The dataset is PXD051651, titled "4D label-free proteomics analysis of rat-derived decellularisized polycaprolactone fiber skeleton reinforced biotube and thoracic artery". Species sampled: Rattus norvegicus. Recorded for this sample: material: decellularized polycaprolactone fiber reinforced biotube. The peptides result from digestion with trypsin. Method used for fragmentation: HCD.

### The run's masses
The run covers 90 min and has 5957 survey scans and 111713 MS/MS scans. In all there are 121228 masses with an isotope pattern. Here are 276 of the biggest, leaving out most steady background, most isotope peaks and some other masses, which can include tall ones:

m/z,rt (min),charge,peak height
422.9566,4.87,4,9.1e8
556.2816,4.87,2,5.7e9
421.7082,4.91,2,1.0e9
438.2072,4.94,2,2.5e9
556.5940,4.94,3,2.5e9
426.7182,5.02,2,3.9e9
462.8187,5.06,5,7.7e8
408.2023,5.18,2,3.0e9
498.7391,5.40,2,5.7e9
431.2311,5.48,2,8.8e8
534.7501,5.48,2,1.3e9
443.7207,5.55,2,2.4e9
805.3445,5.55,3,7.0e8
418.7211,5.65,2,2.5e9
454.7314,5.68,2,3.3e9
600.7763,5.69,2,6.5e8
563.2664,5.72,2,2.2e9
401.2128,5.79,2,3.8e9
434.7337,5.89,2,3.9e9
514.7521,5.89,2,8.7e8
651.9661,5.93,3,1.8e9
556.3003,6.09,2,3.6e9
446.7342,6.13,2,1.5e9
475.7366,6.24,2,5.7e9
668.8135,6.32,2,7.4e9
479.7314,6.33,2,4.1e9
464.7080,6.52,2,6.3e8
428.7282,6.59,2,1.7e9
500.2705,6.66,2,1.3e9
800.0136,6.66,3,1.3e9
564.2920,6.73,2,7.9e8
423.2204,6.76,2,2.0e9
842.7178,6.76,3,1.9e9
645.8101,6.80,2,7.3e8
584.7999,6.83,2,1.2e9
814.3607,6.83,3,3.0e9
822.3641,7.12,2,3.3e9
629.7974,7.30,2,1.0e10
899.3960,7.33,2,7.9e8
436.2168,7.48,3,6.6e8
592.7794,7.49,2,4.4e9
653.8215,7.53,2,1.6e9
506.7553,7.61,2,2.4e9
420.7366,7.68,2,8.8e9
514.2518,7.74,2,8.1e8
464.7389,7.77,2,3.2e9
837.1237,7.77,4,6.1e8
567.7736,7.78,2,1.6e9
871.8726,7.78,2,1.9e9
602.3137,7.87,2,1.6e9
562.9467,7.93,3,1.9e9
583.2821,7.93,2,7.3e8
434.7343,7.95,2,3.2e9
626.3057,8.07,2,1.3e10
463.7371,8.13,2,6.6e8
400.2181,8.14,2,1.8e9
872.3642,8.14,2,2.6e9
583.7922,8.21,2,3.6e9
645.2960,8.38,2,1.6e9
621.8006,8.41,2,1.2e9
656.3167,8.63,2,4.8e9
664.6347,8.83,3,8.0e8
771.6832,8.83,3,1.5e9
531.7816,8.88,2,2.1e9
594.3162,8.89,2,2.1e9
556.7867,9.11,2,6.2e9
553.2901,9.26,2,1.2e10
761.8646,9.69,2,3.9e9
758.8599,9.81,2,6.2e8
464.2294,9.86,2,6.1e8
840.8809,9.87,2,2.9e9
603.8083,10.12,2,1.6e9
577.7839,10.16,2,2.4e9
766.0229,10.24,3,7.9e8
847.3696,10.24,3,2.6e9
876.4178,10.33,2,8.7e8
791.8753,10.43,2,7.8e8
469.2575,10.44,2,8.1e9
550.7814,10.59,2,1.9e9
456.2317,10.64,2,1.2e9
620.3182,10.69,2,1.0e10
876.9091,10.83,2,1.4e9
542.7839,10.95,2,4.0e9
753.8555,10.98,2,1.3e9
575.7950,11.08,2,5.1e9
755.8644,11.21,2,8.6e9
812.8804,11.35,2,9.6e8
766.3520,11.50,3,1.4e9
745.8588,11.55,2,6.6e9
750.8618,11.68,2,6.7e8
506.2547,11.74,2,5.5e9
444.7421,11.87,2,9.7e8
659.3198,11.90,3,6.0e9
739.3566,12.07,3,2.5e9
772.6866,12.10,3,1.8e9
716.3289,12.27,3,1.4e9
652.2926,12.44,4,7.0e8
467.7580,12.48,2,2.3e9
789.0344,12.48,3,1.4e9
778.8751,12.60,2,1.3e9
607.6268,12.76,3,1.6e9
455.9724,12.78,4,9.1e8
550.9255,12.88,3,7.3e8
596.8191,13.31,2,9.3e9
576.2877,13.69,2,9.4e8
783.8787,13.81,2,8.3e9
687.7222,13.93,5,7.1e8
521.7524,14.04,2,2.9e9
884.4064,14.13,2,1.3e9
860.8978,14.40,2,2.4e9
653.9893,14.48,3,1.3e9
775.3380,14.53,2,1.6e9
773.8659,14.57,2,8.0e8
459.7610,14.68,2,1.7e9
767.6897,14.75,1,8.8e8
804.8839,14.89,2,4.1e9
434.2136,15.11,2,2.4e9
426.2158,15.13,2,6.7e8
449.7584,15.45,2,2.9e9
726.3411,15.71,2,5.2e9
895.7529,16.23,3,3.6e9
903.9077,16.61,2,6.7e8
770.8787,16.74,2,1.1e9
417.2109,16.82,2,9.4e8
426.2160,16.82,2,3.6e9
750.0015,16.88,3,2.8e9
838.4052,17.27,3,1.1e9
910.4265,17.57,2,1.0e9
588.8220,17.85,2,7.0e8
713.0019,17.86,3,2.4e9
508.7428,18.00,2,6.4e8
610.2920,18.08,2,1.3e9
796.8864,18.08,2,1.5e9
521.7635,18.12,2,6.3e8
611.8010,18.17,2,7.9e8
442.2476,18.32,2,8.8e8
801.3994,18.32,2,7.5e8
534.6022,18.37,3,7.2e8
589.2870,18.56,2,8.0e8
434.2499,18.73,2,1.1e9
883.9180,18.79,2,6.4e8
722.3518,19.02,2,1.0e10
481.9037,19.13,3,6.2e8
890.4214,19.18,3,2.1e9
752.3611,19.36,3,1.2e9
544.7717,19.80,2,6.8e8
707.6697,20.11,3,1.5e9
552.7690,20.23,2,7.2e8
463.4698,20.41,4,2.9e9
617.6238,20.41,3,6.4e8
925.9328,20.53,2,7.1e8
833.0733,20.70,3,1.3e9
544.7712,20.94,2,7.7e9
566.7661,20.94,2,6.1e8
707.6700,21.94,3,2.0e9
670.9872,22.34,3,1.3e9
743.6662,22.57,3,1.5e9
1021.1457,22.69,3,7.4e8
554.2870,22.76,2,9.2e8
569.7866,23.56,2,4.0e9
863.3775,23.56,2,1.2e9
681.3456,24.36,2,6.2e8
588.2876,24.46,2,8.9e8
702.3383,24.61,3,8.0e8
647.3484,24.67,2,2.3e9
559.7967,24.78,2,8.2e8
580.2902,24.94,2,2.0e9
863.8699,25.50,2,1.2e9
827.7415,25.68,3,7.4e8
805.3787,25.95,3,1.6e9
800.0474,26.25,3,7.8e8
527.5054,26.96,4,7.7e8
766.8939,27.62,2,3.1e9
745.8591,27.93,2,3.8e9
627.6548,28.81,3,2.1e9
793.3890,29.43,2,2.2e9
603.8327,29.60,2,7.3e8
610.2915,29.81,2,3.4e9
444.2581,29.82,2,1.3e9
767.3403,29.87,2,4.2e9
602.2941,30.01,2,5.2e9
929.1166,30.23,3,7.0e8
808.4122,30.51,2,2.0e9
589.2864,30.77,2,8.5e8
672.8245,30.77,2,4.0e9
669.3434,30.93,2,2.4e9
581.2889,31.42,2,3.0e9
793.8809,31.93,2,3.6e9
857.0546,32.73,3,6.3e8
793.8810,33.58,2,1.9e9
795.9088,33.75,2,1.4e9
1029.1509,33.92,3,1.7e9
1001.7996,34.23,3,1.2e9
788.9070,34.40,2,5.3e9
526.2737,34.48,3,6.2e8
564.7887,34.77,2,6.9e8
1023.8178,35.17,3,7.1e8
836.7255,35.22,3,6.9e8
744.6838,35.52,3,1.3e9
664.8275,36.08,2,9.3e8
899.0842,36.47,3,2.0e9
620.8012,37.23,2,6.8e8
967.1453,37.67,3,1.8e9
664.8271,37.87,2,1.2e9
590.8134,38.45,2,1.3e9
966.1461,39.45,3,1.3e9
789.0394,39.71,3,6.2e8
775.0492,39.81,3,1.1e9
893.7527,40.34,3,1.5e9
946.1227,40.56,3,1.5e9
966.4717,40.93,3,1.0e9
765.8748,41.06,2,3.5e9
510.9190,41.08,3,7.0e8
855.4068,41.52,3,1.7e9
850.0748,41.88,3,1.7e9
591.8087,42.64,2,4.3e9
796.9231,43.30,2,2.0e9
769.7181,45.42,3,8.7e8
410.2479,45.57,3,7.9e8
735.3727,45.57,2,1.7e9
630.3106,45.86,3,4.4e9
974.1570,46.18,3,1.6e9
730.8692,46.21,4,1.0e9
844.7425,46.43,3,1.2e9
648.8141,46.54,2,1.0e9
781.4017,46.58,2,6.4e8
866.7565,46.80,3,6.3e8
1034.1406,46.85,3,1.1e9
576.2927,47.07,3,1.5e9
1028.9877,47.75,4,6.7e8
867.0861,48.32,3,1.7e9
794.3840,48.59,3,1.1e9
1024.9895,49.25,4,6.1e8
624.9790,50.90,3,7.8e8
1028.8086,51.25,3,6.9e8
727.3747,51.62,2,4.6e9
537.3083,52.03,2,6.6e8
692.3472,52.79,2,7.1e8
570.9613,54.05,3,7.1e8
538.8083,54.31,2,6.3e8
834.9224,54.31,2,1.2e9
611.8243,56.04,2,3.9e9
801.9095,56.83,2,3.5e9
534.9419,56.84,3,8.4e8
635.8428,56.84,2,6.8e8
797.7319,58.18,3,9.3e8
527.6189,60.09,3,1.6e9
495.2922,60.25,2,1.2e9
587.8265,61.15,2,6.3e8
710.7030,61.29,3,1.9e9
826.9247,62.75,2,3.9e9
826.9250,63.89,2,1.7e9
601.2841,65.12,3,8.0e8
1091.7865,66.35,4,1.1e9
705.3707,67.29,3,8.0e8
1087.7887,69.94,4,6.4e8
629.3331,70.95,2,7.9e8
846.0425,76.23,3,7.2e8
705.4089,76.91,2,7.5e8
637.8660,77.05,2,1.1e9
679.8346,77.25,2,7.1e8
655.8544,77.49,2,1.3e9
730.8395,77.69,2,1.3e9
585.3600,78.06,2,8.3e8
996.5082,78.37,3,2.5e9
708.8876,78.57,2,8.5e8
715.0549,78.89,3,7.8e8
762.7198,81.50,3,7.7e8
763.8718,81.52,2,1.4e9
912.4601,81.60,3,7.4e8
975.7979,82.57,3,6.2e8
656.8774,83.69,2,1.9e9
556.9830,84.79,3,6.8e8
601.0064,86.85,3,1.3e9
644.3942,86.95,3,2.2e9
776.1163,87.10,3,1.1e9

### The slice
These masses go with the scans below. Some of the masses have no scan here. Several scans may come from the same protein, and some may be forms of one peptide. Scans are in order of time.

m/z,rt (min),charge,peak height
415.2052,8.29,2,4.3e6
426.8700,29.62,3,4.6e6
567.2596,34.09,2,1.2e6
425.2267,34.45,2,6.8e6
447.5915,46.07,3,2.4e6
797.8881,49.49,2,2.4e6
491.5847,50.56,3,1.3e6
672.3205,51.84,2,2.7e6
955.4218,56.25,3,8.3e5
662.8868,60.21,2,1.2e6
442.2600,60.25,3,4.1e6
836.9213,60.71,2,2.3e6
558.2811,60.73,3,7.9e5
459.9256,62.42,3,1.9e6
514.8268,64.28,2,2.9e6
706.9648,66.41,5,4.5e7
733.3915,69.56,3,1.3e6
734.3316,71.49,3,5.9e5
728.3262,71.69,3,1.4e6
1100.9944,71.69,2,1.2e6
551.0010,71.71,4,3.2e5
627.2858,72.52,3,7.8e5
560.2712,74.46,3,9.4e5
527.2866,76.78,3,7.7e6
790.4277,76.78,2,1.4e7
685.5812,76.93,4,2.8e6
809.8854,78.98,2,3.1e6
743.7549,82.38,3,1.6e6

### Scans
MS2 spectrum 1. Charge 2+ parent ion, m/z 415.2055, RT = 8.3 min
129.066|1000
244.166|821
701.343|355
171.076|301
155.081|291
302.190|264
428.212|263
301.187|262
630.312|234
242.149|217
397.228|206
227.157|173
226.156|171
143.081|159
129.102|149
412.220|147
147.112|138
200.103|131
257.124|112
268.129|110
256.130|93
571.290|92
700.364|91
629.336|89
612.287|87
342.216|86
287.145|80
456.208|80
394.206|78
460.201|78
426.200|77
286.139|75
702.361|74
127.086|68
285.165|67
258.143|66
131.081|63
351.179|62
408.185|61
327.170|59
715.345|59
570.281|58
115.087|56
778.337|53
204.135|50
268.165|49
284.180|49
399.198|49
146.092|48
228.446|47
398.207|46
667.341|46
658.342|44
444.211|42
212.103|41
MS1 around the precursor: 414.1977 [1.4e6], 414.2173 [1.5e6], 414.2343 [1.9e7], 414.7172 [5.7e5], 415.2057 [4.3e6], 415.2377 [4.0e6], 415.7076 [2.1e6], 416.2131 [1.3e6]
Assignment: QAVDGDPK
Estimated probability: 0.90
Protein: Intercellular adhesion molecule 1 (Icam1, Q00238)
Identified fragments:
* 129.102 = y1-H2O
* 147.112 = y1
* 200.103 = b2
* 226.156 = y2-H2O
* 244.166 = y2
* 286.139 = AVD internal
* 351.179 = y7++
* 398.207 = y4-H2O
* 630.312 = y6
* 701.343 = y7

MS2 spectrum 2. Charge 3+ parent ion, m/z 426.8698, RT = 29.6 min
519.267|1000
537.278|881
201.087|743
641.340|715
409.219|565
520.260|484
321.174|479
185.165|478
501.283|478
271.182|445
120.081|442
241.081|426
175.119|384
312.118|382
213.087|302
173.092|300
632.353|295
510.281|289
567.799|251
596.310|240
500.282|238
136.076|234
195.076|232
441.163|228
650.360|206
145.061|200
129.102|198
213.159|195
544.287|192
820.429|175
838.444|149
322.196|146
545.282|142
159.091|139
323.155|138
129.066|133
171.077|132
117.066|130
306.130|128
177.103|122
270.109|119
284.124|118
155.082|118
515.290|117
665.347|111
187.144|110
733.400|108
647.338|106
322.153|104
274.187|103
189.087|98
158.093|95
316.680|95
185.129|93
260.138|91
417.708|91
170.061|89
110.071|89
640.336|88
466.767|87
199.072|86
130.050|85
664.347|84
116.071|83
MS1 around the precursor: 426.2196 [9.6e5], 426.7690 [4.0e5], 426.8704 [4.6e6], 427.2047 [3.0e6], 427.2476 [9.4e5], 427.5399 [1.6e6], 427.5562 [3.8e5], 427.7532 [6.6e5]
Assignment: EEAEST(-h2o)LQSFR
Estimated probability: 0.65
Close rivals: EEAES(-h2o)TLQSFR (0.10); EEAE(-h2o)STLQSFR (0.05); other (0.20)
Positional isomers that this scan does not fully resolve.
Protein: Vimentin (Vim, P31000)
Identified fragments (top candidate):
* 120.081 = F immonium
* 158.093 = y1-NH3
* 175.119 = y1
* 241.081 = b2-H2O
* 260.138 = y4-H2O++
* 312.118 = b3-H2O
* 316.680 = y5-H2O++
* 409.219 = y3
* 441.163 = b4-H2O
* 519.267 = y4-H2O
* 537.278 = y4
* 632.353 = y5-H2O
* 650.360 = y5
* 733.400 = y6
* 820.429 = y7

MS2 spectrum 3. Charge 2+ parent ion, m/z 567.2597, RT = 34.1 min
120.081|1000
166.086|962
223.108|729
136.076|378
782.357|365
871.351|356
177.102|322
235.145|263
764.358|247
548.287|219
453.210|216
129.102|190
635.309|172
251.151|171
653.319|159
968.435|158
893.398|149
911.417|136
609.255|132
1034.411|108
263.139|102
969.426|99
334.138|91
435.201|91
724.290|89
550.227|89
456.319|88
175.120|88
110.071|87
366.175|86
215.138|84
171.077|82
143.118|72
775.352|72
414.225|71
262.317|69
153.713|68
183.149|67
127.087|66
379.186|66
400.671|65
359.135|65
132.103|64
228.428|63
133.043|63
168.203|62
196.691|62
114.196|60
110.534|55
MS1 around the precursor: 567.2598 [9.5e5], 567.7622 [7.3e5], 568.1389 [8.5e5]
Assignment: LHDSISEEGF
Estimated probability: 0.99
Protein: Calcium/calmodulin-dependent protein kinase type II subunit delta (Camk2d, P15791) (or a close relative)
Identified fragments:
* 110.071 = H immonium
* 120.081 = F immonium
* 166.086 = y1
* 223.108 = y2
* 251.151 = b2
* 334.138 = y3-H2O
* 366.175 = b3
* 435.201 = b4-H2O
* 453.210 = b4
* 548.287 = b5-H2O
* 635.309 = b6-H2O
* 653.319 = b6
* 764.358 = b7-H2O
* 782.357 = b7
* 893.398 = b8-H2O
* 911.417 = b8
* 968.435 = b9

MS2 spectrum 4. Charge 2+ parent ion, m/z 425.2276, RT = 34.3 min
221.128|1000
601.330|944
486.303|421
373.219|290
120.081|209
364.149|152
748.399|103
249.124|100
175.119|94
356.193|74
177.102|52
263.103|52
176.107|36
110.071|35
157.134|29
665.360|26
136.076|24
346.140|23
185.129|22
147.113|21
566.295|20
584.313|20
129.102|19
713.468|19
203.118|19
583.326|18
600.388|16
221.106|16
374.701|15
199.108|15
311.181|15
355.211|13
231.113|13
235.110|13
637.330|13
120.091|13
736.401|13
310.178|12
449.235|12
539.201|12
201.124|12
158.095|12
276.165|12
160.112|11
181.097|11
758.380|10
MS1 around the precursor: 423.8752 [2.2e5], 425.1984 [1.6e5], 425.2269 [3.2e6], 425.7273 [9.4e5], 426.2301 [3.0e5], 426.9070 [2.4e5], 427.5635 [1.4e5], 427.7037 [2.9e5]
Assignment: TFDLPTR
Estimated probability: 0.99
Protein: Intercellular adhesion molecule 1 (Icam1, Q00238)
Identified fragments:
* 120.081 = F immonium
* 175.119 = y1
* 181.097 = PT-H2O internal
* 199.108 = PT internal
* 221.128 = a2
* 231.113 = b2-H2O
* 235.110 = FD-CO internal
* 249.124 = b2
* 263.103 = FD internal
* 276.165 = y2
* 346.140 = b3-H2O
* 355.211 = y3-H2O
* 356.193 = y3-NH3
* 364.149 = b3
* 373.219 = y3
* 374.701 = y6++
* 486.303 = y4
* 601.330 = y5
* 748.399 = y6

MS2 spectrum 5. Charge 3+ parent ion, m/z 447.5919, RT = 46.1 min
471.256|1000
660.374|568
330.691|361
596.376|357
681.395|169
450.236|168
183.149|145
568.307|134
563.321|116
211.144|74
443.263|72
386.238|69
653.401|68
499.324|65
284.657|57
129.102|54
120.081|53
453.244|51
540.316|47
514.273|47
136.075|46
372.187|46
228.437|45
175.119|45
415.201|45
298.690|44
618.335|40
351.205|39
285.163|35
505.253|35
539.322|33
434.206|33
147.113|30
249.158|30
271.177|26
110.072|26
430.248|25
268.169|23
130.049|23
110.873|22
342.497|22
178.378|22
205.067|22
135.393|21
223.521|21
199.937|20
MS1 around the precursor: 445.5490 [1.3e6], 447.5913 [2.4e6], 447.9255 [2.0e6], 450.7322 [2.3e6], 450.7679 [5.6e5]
Assignment: KADGVPLPIGM(ox)VK
Estimated probability: 0.99
Protein: Intercellular adhesion molecule 1 (Icam1, Q00238)
Identified fragments:
* 129.102 = y1-H2O
* 147.113 = y1
* 183.149 = PL-CO internal
* 211.144 = PL internal
* 284.657 = b6++
* 298.690 = y6-CH4SO++
* 330.691 = y6++
* 372.187 = b4
* 386.238 = y4-CH4SO
* 415.201 = PIGM(ox) internal
* 443.263 = a5
* 450.236 = y4
* 453.244 = b5-H2O
* 471.256 = b5
* 499.324 = y5-CH4SO
* 540.316 = a6
* 563.321 = y5
* 568.307 = b6
* 596.376 = y6-CH4SO
* 653.401 = a7
* 660.374 = y6
* 681.395 = b7

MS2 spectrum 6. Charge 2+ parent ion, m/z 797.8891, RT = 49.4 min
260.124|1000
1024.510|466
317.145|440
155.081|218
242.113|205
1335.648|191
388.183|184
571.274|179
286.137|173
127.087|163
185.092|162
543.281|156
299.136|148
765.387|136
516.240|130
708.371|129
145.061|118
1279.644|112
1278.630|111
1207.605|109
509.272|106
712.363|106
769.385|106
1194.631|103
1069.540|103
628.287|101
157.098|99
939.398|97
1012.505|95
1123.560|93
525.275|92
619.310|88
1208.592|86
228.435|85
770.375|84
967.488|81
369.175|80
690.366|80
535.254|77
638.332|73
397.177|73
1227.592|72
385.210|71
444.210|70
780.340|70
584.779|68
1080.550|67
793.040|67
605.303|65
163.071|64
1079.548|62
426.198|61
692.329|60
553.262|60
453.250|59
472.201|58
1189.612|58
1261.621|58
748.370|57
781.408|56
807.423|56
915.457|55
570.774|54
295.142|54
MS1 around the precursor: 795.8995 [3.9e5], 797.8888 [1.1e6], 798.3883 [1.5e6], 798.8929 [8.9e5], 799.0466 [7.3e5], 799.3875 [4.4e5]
Assignment: no confident match

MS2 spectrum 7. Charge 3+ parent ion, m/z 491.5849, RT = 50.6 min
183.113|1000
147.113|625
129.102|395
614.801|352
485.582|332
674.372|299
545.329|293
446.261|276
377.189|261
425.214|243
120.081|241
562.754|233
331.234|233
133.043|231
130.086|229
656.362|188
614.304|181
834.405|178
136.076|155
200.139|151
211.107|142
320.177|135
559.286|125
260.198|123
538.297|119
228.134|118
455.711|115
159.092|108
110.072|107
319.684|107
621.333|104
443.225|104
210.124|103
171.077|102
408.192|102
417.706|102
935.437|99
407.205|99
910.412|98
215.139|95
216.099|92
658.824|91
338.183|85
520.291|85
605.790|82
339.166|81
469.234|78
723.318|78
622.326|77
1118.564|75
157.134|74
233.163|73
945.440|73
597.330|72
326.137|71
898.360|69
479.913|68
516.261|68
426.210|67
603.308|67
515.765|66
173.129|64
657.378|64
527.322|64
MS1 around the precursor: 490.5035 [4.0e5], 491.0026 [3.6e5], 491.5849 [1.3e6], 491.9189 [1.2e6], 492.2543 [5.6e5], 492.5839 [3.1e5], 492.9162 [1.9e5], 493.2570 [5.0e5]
Assignment: QVQS(-h2o)LTC(cam)EVDALK
Estimated probability: 0.80
Close rivals: QVQSLT(-h2o)C(cam)EVDALK (0.05)
Positional isomers that this scan does not fully resolve.
Protein: Vimentin (Vim, P31000)
Identified fragments (top candidate):
* 129.102 = y1-H2O
* 130.086 = y1-NH3
* 133.043 = C(cam) immonium
* 147.113 = y1
* 183.113 = S(-h2o)L internal
* 200.139 = a2
* 210.124 = b2-H2O
* 211.107 = b2-NH3
* 215.139 = LT internal
* 228.134 = b2
* 260.198 = y2
* 331.234 = y3
* 338.183 = b3-H2O
* 339.166 = b3-NH3
* 407.205 = b4-H2O
* 408.192 = b4-NH3
* 417.706 = y7++
* 425.214 = b4
* 446.261 = y4
* 485.582 = prec-H2O+++
* 515.765 = y9-H2O++
* 516.261 = y9-NH3++
* 520.291 = b5-H2O
* 527.322 = y5-H2O
* 538.297 = b5
* 545.329 = y5
* 559.286 = y10++
* 614.304 = y11-H2O++
* 614.801 = y11-NH3++
* 621.333 = b6-H2O
* 656.362 = y6-H2O
* 674.372 = y6
* 834.405 = y7
* 910.412 = b8-H2O

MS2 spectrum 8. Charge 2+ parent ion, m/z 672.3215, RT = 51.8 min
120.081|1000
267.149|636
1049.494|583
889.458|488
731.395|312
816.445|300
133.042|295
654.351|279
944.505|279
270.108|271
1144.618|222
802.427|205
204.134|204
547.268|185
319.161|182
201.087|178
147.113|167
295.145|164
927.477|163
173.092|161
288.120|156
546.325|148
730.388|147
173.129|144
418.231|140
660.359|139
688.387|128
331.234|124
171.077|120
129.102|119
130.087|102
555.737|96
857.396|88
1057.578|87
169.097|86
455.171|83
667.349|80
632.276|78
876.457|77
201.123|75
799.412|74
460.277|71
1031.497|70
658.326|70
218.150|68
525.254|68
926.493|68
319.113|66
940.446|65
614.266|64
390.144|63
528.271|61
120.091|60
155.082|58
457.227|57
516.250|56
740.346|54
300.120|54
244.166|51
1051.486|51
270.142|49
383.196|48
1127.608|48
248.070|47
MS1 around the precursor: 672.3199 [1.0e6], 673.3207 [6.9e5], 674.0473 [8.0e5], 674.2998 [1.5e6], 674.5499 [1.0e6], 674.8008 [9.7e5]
Assignment: FFC(cam)SAALEVDGK
Estimated probability: 0.99
Protein: Intercellular adhesion molecule 1 (Icam1, Q00238)
Identified fragments:
* 120.081 = F immonium
* 129.102 = y1-H2O
* 130.087 = y1-NH3
* 133.042 = C(cam) immonium
* 147.113 = y1
* 204.134 = y2
* 248.070 = C(cam)S internal
* 267.149 = a2
* 295.145 = b2
* 319.161 = y3
* 390.144 = C(cam)SAA internal
* 418.231 = y4
* 455.171 = b3
* 457.227 = LEVD internal
* 516.250 = y10-H2O++
* 525.254 = y10++
* 547.268 = y5
* 660.359 = y6
* 731.395 = y7
* 802.427 = y8
* 889.458 = y9
* 1031.497 = y10-H2O
* 1049.494 = y10

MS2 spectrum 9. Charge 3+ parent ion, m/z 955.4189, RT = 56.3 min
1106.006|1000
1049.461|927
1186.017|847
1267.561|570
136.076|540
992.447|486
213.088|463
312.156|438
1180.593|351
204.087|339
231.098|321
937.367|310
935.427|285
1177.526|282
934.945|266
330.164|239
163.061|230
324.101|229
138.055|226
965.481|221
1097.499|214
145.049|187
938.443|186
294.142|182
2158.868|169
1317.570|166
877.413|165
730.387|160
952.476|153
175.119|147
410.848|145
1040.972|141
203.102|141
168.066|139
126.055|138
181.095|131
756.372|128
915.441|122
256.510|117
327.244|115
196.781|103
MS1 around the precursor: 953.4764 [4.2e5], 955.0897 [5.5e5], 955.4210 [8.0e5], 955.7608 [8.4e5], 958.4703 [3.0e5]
Assignment: ETVYC(cam)LNDDDETEVSKEDTIQGFR as its M+1 isotope
Estimated probability: 0.90
Protein: X-ray repair cross complementing 5 (Xrcc5, A0ABK0LB79)
Identified fragments:
* 136.076 = Y immonium
* 175.119 = y1
* 203.102 = a2
* 213.088 = b2-H2O
* 231.098 = b2
* 312.156 = b3-H2O
* 324.101 = YC(cam) internal
* 330.164 = b3
* 877.413 = y15++
* 934.945 = y16++
* 965.481 = y8
* 992.447 = y17++
* 1049.461 = y18++
* 1097.499 = y19-NH3++
* 1106.006 = y19++
* 1177.526 = y20-NH3++
* 1180.593 = y10
* 1186.017 = y20++
* 1267.561 = y21++

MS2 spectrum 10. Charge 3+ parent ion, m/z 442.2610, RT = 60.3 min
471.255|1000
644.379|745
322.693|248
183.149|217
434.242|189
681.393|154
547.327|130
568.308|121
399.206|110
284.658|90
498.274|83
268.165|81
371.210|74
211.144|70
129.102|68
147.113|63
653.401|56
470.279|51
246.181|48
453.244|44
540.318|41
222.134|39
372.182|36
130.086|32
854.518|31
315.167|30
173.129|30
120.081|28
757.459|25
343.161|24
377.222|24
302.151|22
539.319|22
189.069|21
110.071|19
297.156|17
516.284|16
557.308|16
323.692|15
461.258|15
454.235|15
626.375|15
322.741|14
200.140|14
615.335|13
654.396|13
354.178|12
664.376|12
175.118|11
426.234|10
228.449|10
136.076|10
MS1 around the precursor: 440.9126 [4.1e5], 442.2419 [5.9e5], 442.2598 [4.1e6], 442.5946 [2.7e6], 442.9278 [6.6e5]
Against scan 5, the neutral mass is about 15.99 Da lighter. Recurring here: that scan's b5, b6, b6++, b7 and y1. Shifted by that mass, divided by the ion's charge: scan 5's y4 to 434.242, y5 to 547.327, y6 to 644.379, y6++ to 322.693.
Assignment: KADGVPLPIGMVK
Estimated probability: 0.99
Protein: Intercellular adhesion molecule 1 (Icam1, Q00238)
Identified fragments:
* 129.102 = y1-H2O
* 130.086 = y1-NH3
* 147.113 = y1
* 183.149 = PL-CO internal
* 189.069 = GM internal
* 200.140 = b2
* 211.144 = PL internal
* 246.181 = y2
* 268.165 = PIG internal
* 284.658 = b6++
* 297.156 = b3-H2O
* 302.151 = IGM internal
* 315.167 = b3
* 322.693 = y6++
* 343.161 = ADGV internal
* 354.178 = b4-H2O
* 377.222 = y3
* 399.206 = PIGM internal
* 434.242 = y4
* 453.244 = b5-H2O
* 471.255 = b5
* 498.274 = PIGMV internal
* 547.327 = y5
* 568.308 = b6
* 644.379 = y6
* 653.401 = a7
* 681.393 = b7
* 757.459 = y7
* 854.518 = y8

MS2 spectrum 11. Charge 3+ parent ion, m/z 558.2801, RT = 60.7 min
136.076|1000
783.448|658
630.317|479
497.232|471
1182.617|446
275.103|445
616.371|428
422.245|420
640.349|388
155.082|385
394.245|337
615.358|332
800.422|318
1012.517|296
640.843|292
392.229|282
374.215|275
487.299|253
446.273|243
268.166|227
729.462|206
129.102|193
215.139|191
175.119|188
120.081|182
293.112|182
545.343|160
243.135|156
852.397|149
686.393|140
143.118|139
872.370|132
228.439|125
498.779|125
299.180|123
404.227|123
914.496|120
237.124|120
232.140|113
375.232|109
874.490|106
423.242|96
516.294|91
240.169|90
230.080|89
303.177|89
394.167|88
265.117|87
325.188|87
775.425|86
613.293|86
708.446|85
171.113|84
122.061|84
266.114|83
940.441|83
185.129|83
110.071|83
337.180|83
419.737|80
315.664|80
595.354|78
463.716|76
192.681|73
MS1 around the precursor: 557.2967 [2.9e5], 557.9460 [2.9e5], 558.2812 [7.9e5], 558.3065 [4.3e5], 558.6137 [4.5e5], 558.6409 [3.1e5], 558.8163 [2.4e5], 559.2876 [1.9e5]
Assignment: (ac)-SYTPGIGGDPAQLAQR
Estimated probability: 0.99
Protein: Syntaxin-7 (Stx7, O70257)
Identified fragments:
* 136.076 = Y immonium
* 143.118 = GI-CO internal
* 155.082 = PG internal
* 171.113 = GI internal
* 175.119 = y1
* 185.129 = LA internal
* 265.117 = a2
* 268.166 = PGI internal
* 275.103 = b2-H2O
* 293.112 = b2
* 303.177 = y2
* 325.188 = PGIG internal
* 374.215 = y3
* 392.229 = y7++
* 487.299 = y4
* 497.232 = PGIGGD internal
* 615.358 = y5
* 686.393 = y6
* 783.448 = y7
* 872.370 = b9-H2O
* 1012.517 = y10
* 1182.617 = y12

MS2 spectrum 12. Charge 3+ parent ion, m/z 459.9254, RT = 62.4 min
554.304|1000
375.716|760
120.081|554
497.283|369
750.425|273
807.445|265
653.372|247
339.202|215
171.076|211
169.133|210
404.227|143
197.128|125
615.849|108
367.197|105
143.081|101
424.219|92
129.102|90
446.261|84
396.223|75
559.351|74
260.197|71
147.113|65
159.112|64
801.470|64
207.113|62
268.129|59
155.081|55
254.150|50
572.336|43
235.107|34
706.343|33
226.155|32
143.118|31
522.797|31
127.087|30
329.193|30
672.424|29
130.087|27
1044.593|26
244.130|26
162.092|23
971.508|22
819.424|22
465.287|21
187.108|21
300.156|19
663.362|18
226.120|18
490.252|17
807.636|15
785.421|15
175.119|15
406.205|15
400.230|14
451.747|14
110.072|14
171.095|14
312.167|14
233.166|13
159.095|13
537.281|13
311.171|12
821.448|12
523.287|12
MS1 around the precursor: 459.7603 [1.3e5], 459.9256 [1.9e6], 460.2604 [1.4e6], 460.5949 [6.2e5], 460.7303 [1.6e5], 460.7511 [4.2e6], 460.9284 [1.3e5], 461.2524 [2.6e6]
Assignment: FSVDKEILGEIK
Estimated probability: 0.99
Protein: E3 ubiquitin-protein ligase (Itch, A0A0G2K9T1)
Identified fragments:
* 120.081 = F immonium
* 129.102 = y1-H2O
* 130.087 = y1-NH3
* 147.113 = y1
* 207.113 = a2
* 235.107 = b2
* 260.197 = y2
* 300.156 = LGE internal
* 446.261 = y4
* 465.287 = y8++
* 522.797 = y9++
* 559.351 = y5
* 572.336 = y10++
* 615.849 = y11++
* 672.424 = y6
* 706.343 = b6
* 801.470 = y7
* 819.424 = b7
* 971.508 = b9-H2O
* 1044.593 = y9

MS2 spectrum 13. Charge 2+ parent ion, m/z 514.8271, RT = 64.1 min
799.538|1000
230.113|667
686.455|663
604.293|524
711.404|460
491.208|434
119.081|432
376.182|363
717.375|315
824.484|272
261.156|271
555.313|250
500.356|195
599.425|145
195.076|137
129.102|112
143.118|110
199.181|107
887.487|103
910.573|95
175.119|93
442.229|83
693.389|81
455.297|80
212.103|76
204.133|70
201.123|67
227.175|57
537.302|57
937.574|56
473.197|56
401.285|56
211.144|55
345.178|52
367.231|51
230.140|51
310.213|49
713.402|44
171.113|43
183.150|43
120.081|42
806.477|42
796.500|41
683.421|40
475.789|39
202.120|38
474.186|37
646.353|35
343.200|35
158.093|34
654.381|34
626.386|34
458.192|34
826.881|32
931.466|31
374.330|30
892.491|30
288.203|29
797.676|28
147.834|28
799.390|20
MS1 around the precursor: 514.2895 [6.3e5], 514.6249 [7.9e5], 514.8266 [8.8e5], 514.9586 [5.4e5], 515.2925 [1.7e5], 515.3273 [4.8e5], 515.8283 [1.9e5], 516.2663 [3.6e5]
Assignment: TQLSVVLLR
Estimated probability: 0.99
Protein: Intercellular adhesion molecule 1 (Icam1, Q00238)
Identified fragments:
* 158.093 = y1-NH3
* 175.119 = y1
* 202.120 = a2
* 212.103 = b2-H2O
* 230.113 = b2
* 288.203 = y2
* 343.200 = b3
* 401.285 = y3
* 455.297 = y8-H2O++
* 500.356 = y4
* 599.425 = y5
* 686.455 = y6
* 799.538 = y7
* 910.573 = y8-NH3
Another precursor seems to contribute: KSEPLVGIILDNGGK (3+), giving y2 204.133, y3 261.156, b3 345.178, b4 442.229, b5 555.313, b6 654.381, b7 711.404, b8 824.484, b9 937.574

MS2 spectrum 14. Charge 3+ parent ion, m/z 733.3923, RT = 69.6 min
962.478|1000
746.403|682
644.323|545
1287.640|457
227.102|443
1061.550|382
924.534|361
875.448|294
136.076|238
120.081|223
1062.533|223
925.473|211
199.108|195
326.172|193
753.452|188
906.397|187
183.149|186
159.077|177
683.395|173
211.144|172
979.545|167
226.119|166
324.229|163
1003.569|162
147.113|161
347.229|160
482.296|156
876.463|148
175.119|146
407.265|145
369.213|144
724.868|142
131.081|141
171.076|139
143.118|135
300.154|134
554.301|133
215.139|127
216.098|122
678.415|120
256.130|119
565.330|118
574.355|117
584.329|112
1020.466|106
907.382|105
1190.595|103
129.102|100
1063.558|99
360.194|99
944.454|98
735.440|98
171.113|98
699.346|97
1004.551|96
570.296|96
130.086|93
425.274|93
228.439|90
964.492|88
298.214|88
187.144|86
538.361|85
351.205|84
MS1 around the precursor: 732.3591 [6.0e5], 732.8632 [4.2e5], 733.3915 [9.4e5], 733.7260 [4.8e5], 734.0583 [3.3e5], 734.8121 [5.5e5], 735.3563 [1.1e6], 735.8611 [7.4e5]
Assignment: SAPILTLSQPEVSEGDQVTVK
Estimated probability: 0.99
Protein: Intercellular adhesion molecule 1 (Icam1, Q00238)
Identified fragments:
* 129.102 = y1-H2O
* 130.086 = y1-NH3
* 131.081 = a2
* 147.113 = y1
* 159.077 = b2
* 183.149 = PI-CO internal
* 199.108 = PE-CO internal
* 211.144 = PI internal
* 215.139 = y4-NH3++
* 216.098 = SQ internal
* 226.119 = QP internal
* 227.102 = PE internal
* 256.130 = b3
* 324.229 = PIL internal
* 326.172 = PEV internal
* 347.229 = y3
* 351.205 = b4-H2O
* 369.213 = b4
* 425.274 = PILT internal
* 482.296 = b5
* 538.361 = PILTL internal
* 565.330 = b6-H2O
* 574.355 = y5
* 644.323 = y12++
* 678.415 = b7-H2O
* 699.346 = y13-H2O++
* 746.403 = y7
* 875.448 = y8
* 962.478 = y9
* 1061.550 = y10
* 1190.595 = y11
* 1287.640 = y12

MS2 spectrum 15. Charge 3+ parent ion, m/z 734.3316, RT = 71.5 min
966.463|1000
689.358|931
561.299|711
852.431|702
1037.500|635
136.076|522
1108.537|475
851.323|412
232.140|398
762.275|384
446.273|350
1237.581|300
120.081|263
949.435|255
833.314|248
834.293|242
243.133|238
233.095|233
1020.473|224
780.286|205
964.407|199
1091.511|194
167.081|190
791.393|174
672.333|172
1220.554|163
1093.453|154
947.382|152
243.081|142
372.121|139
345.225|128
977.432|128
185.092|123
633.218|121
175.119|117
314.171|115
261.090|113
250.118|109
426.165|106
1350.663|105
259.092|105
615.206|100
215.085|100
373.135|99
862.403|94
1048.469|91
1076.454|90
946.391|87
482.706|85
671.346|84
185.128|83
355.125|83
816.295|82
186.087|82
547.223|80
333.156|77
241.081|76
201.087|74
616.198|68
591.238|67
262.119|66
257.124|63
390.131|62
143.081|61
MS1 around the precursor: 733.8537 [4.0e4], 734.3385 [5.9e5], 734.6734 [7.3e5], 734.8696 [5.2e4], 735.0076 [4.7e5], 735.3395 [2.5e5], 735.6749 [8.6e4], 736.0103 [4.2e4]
Assignment: EMEENFALEAANYQDTIGR
Estimated probability: 0.99
Protein: Vimentin (Vim, P31000)
Identified fragments:
* 120.081 = F immonium
* 136.076 = Y immonium
* 143.081 = AA internal
* 175.119 = y1
* 185.128 = AL internal
* 186.087 = AN internal
* 201.087 = EA internal
* 232.140 = y2
* 233.095 = a2
* 241.081 = EE-H2O internal
* 243.081 = b2-H2O
* 243.133 = LE internal
* 257.124 = AAN internal
* 259.092 = EE internal
* 261.090 = b2
* 262.119 = NF internal
* 314.171 = ALE internal
* 333.156 = NFA internal
* 345.225 = y3
* 355.125 = EEN-H2O internal
* 372.121 = b3-H2O
* 373.135 = EEN internal
* 390.131 = b3
* 446.273 = y4
* 561.299 = y5
* 615.206 = b5-H2O
* 633.218 = b5
* 671.346 = y6-H2O
* 672.333 = y6-NH3
* 689.358 = y6
* 762.275 = b6-H2O
* 780.286 = b6
* 833.314 = b7-H2O
* 834.293 = b7-NH3
* 851.323 = b7
* 946.391 = b8-H2O
* 947.382 = b8-NH3
* 949.435 = y8-NH3
* 964.407 = b8
* 966.463 = y8
* 1020.473 = y9-NH3
* 1037.500 = y9
* 1091.511 = y10-NH3
* 1093.453 = b9
* 1108.537 = y10
* 1220.554 = y11-NH3
* 1237.581 = y11
* 1350.663 = y12

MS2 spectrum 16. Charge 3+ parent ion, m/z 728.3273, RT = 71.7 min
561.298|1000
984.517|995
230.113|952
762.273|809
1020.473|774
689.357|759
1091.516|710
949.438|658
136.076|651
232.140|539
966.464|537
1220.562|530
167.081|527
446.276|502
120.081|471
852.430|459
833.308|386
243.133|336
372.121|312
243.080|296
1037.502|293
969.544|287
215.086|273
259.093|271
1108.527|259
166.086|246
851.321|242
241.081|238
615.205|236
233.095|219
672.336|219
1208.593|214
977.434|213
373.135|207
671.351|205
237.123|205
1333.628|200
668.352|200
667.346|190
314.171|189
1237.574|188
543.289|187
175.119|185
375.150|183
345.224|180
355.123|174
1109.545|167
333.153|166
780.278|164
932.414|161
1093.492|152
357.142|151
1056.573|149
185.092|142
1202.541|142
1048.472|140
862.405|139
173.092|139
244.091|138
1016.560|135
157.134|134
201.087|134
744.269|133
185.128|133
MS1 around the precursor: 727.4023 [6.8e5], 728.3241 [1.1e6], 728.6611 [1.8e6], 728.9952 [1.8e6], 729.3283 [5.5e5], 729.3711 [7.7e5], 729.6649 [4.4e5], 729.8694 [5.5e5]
Assignment: unassigned

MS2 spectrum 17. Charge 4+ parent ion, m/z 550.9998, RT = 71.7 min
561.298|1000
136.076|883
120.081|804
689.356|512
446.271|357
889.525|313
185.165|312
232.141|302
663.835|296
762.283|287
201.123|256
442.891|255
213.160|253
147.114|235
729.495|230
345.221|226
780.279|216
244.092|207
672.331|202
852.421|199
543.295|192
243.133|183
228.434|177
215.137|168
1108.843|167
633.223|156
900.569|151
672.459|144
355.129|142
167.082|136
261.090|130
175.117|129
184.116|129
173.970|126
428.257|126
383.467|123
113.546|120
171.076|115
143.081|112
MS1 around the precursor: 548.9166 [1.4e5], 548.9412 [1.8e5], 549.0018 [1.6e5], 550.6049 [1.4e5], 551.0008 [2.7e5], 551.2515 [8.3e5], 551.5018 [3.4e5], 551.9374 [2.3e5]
The same neutral mass as scan 15, at another charge and at about the same time. Recurring here: that scan's b5, b6, y1, y2, y3, y4, y5 and y6.
Assignment: EMEENFALEAANYQDTIGR
Estimated probability: 0.99
Protein: Vimentin (Vim, P31000)
Identified fragments:
* 120.081 = F immonium
* 136.076 = Y immonium
* 143.081 = AA internal
* 175.117 = y1
* 215.137 = TI internal
* 232.141 = y2
* 243.133 = LE internal
* 244.092 = EN internal
* 261.090 = b2
* 345.221 = y3
* 428.257 = y4-H2O
* 446.271 = y4
* 543.295 = y5-H2O
* 561.298 = y5
* 633.223 = b5
* 672.331 = y6-NH3
* 689.356 = y6
* 762.283 = b6-H2O
* 780.279 = b6
* 852.421 = y7

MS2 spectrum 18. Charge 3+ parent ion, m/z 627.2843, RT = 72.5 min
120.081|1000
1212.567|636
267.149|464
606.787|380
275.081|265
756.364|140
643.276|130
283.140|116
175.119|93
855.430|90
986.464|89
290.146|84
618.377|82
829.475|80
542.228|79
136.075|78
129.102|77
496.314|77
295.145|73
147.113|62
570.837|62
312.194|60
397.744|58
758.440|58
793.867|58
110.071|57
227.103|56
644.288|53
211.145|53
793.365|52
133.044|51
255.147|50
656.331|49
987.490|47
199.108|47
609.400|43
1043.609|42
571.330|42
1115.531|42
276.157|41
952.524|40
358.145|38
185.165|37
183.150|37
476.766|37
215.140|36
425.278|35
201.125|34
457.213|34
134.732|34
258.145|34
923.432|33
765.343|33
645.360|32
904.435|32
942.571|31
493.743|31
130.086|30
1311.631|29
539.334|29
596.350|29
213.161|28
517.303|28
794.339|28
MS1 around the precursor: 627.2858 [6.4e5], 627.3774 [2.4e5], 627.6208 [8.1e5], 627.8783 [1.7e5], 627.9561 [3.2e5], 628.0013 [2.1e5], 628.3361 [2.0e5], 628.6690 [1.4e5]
Assignment: FFGGC(cam)VPEMVLTHDDR
Estimated probability: 0.99
Protein: Methionine--tRNA ligase, cytoplasmic (Mars1, D3Z941)
Identified fragments:
* 110.071 = H immonium
* 120.081 = F immonium
* 133.044 = C(cam) immonium
* 175.119 = y1
* 185.165 = VL-CO internal
* 199.108 = PE-CO internal
* 213.161 = VL internal
* 215.140 = LT internal
* 227.103 = PE internal
* 267.149 = a2
* 275.081 = GGC(cam) internal
* 290.146 = y2
* 295.145 = b2
* 358.145 = PEM internal
* 457.213 = VPEM internal
* 493.743 = y8++
* 542.228 = y4
* 606.787 = y10++
* 643.276 = y5
* 656.331 = y11++
* 756.364 = y6
* 765.343 = b7
* 793.365 = y14++
* 793.867 = y14++ 13C
* 855.430 = y7
* 986.464 = y8
* 1115.531 = y9
* 1212.567 = y10
* 1311.631 = y11

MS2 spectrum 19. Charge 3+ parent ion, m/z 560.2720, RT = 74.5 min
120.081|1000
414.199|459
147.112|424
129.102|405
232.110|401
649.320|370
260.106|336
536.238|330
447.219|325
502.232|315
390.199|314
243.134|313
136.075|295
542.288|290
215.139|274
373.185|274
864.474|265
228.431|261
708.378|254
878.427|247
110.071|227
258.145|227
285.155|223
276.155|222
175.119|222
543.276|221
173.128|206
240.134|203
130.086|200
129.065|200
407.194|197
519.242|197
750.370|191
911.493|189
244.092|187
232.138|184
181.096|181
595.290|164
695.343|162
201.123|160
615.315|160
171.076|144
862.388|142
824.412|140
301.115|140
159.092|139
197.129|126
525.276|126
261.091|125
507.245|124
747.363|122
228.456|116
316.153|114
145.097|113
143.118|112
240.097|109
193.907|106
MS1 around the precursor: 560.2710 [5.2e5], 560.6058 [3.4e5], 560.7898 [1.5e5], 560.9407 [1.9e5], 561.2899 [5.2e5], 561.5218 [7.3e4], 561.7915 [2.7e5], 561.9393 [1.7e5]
Assignment: C(cam)VLELADQTLEMEK
Estimated probability: 0.99
Protein: Intercellular adhesion molecule 1 (Icam1, Q00238)
Identified fragments:
* 129.102 = y1-H2O
* 130.086 = y1-NH3
* 147.112 = y1
* 232.110 = a2
* 258.145 = y2-H2O
* 260.106 = b2
* 276.155 = y2
* 407.194 = y3
* 502.232 = b4
* 536.238 = y4
* 615.315 = b5
* 649.320 = y5
* 750.370 = y6
* 878.427 = y7

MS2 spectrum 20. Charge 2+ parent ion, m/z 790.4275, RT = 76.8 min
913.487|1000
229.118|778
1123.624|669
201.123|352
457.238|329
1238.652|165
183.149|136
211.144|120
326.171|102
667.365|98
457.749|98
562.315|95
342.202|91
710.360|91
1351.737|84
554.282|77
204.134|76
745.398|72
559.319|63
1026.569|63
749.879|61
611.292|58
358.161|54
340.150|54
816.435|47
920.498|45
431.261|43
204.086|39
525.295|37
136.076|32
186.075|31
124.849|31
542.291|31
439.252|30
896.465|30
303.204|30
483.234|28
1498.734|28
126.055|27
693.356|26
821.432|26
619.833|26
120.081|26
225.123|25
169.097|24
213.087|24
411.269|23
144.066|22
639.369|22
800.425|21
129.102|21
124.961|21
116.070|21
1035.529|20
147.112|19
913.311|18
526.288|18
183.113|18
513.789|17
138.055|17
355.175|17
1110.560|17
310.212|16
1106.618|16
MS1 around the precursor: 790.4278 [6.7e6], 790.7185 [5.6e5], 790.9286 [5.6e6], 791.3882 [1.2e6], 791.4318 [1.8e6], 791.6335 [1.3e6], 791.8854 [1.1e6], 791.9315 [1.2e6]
Assignment: VELDPLPAWQQVGK
Estimated probability: 0.99
Protein: Intercellular adhesion molecule 1 (Icam1, Q00238)
Identified fragments:
* 129.102 = y1-H2O
* 147.112 = y1
* 169.097 = PA internal
* 183.149 = PL-CO internal
* 201.123 = a2
* 204.134 = y2
* 211.144 = PL internal
* 213.087 = DP internal
* 229.118 = b2
* 303.204 = y3
* 326.171 = LDP internal
* 340.150 = ELD-H2O internal
* 342.202 = b3
* 355.175 = PAW internal
* 358.161 = ELD internal
* 431.261 = y4
* 439.252 = LDPL internal
* 483.234 = PAWQ internal
* 513.789 = y9++
* 526.288 = a5
* 542.291 = y5-NH3
* 554.282 = b5
* 559.319 = y5
* 562.315 = y10++
* 611.292 = PAWQQ internal
* 619.833 = y11++
* 639.369 = a6
* 667.365 = b6
* 710.360 = PAWQQV internal
* 745.398 = y6
* 816.435 = y7
* 896.465 = y8-NH3
* 913.487 = y8
* 1026.569 = y9
* 1123.624 = y10
* 1238.652 = y11
* 1351.737 = y12

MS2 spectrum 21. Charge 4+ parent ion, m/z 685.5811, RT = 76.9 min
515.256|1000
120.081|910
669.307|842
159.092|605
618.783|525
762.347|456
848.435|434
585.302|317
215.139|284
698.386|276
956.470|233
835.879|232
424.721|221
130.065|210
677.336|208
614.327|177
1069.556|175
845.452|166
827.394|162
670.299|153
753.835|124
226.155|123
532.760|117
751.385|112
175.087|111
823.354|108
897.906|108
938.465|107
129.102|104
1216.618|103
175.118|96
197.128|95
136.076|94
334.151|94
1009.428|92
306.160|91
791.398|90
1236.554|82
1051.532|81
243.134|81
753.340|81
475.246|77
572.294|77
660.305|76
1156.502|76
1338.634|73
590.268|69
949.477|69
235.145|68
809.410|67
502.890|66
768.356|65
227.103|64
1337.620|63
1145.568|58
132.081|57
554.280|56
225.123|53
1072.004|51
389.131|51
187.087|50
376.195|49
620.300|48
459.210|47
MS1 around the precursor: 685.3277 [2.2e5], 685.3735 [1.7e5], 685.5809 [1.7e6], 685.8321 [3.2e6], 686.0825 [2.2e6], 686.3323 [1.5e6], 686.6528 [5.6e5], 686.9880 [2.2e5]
Assignment: EIEPKPDFIFWTGDDTPHVPNER
Estimated probability: 0.99
Protein: Acid sphingomyelinase-like phosphodiesterase (Smpdl3b, Q4V7D9)
Identified fragments:
* 120.081 = F immonium
* 159.092 = W immonium
* 175.118 = y1
* 197.128 = VP internal
* 215.139 = a2
* 225.123 = b2-H2O
* 226.155 = PK internal
* 227.103 = EP internal
* 243.134 = b2
* 376.195 = y6++
* 389.131 = TGDD internal
* 424.721 = y7++
* 475.246 = y8++
* 515.256 = y4
* 532.760 = y9++
* 585.302 = PKPDF internal
* 590.268 = y10++
* 614.327 = y5
* 618.783 = y11++
* 660.305 = y12-H2O++
* 669.307 = y12++
* 698.386 = PKPDFI internal
* 751.385 = y6
* 753.340 = y13-H2O++
* 753.835 = y13-NH3++
* 762.347 = y13++
* 791.398 = b7-H2O
* 809.410 = b7
* 835.879 = y14++
* 848.435 = y7
* 938.465 = b8-H2O
* 949.477 = y8
* 956.470 = b8
* 1051.532 = b9-H2O
* 1069.556 = b9
* 1072.004 = y18++
* 1216.618 = b10
* 1236.554 = y11
* 1337.620 = y12
* 1338.634 = y12 13C

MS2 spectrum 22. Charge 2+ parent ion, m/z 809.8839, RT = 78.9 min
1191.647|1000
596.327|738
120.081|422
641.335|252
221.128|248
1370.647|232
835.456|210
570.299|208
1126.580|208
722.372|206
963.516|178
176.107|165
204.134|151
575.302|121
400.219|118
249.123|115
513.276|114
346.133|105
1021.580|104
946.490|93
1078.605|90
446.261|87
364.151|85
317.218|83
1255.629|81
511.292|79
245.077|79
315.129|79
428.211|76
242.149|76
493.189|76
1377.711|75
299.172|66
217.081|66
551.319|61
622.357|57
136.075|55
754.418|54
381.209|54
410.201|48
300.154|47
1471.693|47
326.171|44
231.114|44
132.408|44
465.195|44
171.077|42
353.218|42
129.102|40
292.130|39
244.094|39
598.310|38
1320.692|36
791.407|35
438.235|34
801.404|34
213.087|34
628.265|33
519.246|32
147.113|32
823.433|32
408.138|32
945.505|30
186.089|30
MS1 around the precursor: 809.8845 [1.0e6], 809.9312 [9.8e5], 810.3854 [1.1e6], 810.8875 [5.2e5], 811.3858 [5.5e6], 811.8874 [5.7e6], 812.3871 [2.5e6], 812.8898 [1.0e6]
Assignment: FTDEYQLFEELGK
Estimated probability: 0.99
Protein: Calcium/calmodulin-dependent protein kinase type II subunit delta (Camk2d, P15791)
Identified fragments:
* 120.081 = F immonium
* 129.102 = y1-H2O
* 136.075 = Y immonium
* 147.113 = y1
* 204.134 = y2
* 221.128 = a2
* 231.114 = b2-H2O
* 249.123 = b2
* 300.154 = ELG internal
* 317.218 = y3
* 364.151 = b3
* 408.138 = DEY internal
* 446.261 = y4
* 465.195 = a4
* 493.189 = b4
* 519.246 = LFEE internal
* 575.302 = y5
* 722.372 = y6
* 835.456 = y7
* 945.505 = y8-H2O
* 946.490 = y8-NH3
* 963.516 = y8
* 1126.580 = y9
* 1255.629 = y10
* 1370.647 = y11
* 1471.693 = y12

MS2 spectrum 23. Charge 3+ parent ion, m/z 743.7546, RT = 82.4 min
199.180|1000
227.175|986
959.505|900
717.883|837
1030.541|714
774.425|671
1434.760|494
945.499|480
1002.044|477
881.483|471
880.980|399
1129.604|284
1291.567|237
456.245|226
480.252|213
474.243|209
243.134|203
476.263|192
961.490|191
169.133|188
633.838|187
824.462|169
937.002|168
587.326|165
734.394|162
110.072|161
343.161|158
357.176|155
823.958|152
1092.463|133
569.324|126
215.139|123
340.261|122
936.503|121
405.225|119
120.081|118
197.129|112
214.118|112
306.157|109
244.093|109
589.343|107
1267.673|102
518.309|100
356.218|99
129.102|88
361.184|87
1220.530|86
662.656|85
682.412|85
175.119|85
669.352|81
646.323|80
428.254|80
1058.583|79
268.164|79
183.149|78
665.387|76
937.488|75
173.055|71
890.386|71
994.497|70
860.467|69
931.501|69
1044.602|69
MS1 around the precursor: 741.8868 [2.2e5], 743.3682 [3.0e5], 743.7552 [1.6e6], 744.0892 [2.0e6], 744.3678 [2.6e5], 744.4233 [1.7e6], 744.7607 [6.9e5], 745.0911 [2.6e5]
Assignment: LLLENVLPAHVAPQFIGQNR
Estimated probability: 0.99
Protein: Adenylate cyclase type 4 (Adcy4, A6KH53)
Identified fragments:
* 110.072 = H immonium
* 120.081 = F immonium
* 175.119 = y1
* 199.180 = a2
* 214.118 = NV internal
* 215.139 = LE-CO internal
* 227.175 = b2
* 243.134 = LE internal
* 244.093 = EN internal
* 268.164 = VAP internal
* 306.157 = PAH internal
* 340.261 = b3
* 343.161 = ENV internal
* 356.218 = LLE internal
* 357.176 = LEN internal
* 405.225 = PAHV internal
* 456.245 = LENV internal
* 474.243 = y4
* 476.263 = PAHVA internal
* 480.252 = y8++
* 587.326 = y5
* 633.838 = y11++
* 665.387 = b6-NH3
* 669.352 = y12++
* 682.412 = b6
* 717.883 = y13++
* 734.394 = y6
* 774.425 = y14++
* 823.958 = y15++
* 824.462 = y15++ 13C
* 880.980 = y16++
* 881.483 = y16++ 13C
* 936.503 = y17-H2O++
* 937.002 = y17-H2O++ 13C
* 945.499 = y17++
* 959.505 = y8
* 1002.044 = y18++
* 1030.541 = y9
* 1058.583 = y19++
* 1129.604 = y10
* 1434.760 = y13

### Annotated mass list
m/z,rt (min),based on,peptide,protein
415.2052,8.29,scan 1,QAVDGDPK,Icam1
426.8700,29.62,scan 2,EEAEST(-h2o)LQSFR (site uncertain),Vim
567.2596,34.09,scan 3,LHDSISEEGF,Camk2d (or a close relative)
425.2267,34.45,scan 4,TFDLPTR,Icam1
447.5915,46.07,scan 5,KADGVPLPIGM(ox)VK,Icam1
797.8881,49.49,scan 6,no label,-
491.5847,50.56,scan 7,QVQS(-h2o)LTC(cam)EVDALK (site uncertain),Vim
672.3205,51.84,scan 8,FFC(cam)SAALEVDGK,Icam1
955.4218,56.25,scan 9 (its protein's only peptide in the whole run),ETVYC(cam)LNDDDETEVSKEDTIQGFR as its M+1 isotope,Xrcc5 (rests on one peptide)
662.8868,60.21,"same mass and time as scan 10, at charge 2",KADGVPLPIGMVK,Icam1
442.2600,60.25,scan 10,KADGVPLPIGMVK,Icam1
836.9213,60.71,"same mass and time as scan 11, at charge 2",(ac)-SYTPGIGGDPAQLAQR,Stx7
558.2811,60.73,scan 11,(ac)-SYTPGIGGDPAQLAQR,Stx7
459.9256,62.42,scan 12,FSVDKEILGEIK,Itch
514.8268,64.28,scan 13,TQLSVVLLR,Icam1
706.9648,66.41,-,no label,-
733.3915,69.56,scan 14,SAPILTLSQPEVSEGDQVTVK,Icam1
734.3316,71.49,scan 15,EMEENFALEAANYQDTIGR,Vim
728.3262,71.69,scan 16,no label,-
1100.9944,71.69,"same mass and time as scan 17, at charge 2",EMEENFALEAANYQDTIGR,Vim
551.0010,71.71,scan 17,EMEENFALEAANYQDTIGR,Vim
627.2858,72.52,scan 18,FFGGC(cam)VPEMVLTHDDR,Mars1
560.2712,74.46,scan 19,C(cam)VLELADQTLEMEK,Icam1
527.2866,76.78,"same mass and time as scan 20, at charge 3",VELDPLPAWQQVGK,Icam1
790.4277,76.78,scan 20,VELDPLPAWQQVGK,Icam1
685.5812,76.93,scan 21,EIEPKPDFIFWTGDDTPHVPNER,Smpdl3b
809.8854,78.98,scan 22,FTDEYQLFEELGK,Camk2d
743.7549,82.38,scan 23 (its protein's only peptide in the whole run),LLLENVLPAHVAPQFIGQNR,Adcy4 (rests on one peptide)

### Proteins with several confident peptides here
- Scans 1, 4, 5, 8, 10, 13, 14, 19 and 20: 8 peptides of Intercellular adhesion molecule 1 (Icam1, Q00238). These scans cover residues 116-129, 144-152, 160-167, 211-217, 290-303, 311-331, 380-391 and 445-457 of its 545 residues.
- Scans 2, 7, 15 and 17: 3 peptides of Vimentin (Vim, P31000). These scans cover residues 197-207, 322-334 and 346-364 of its 466 residues.
- Scans 3 and 22: 2 peptides of Calcium/calmodulin-dependent protein kinase type II subunit delta (Camk2d, P15791). These scans cover residues 10-22 and 76-85 of its 533 residues. 1 of the peptides could also come from a close relative.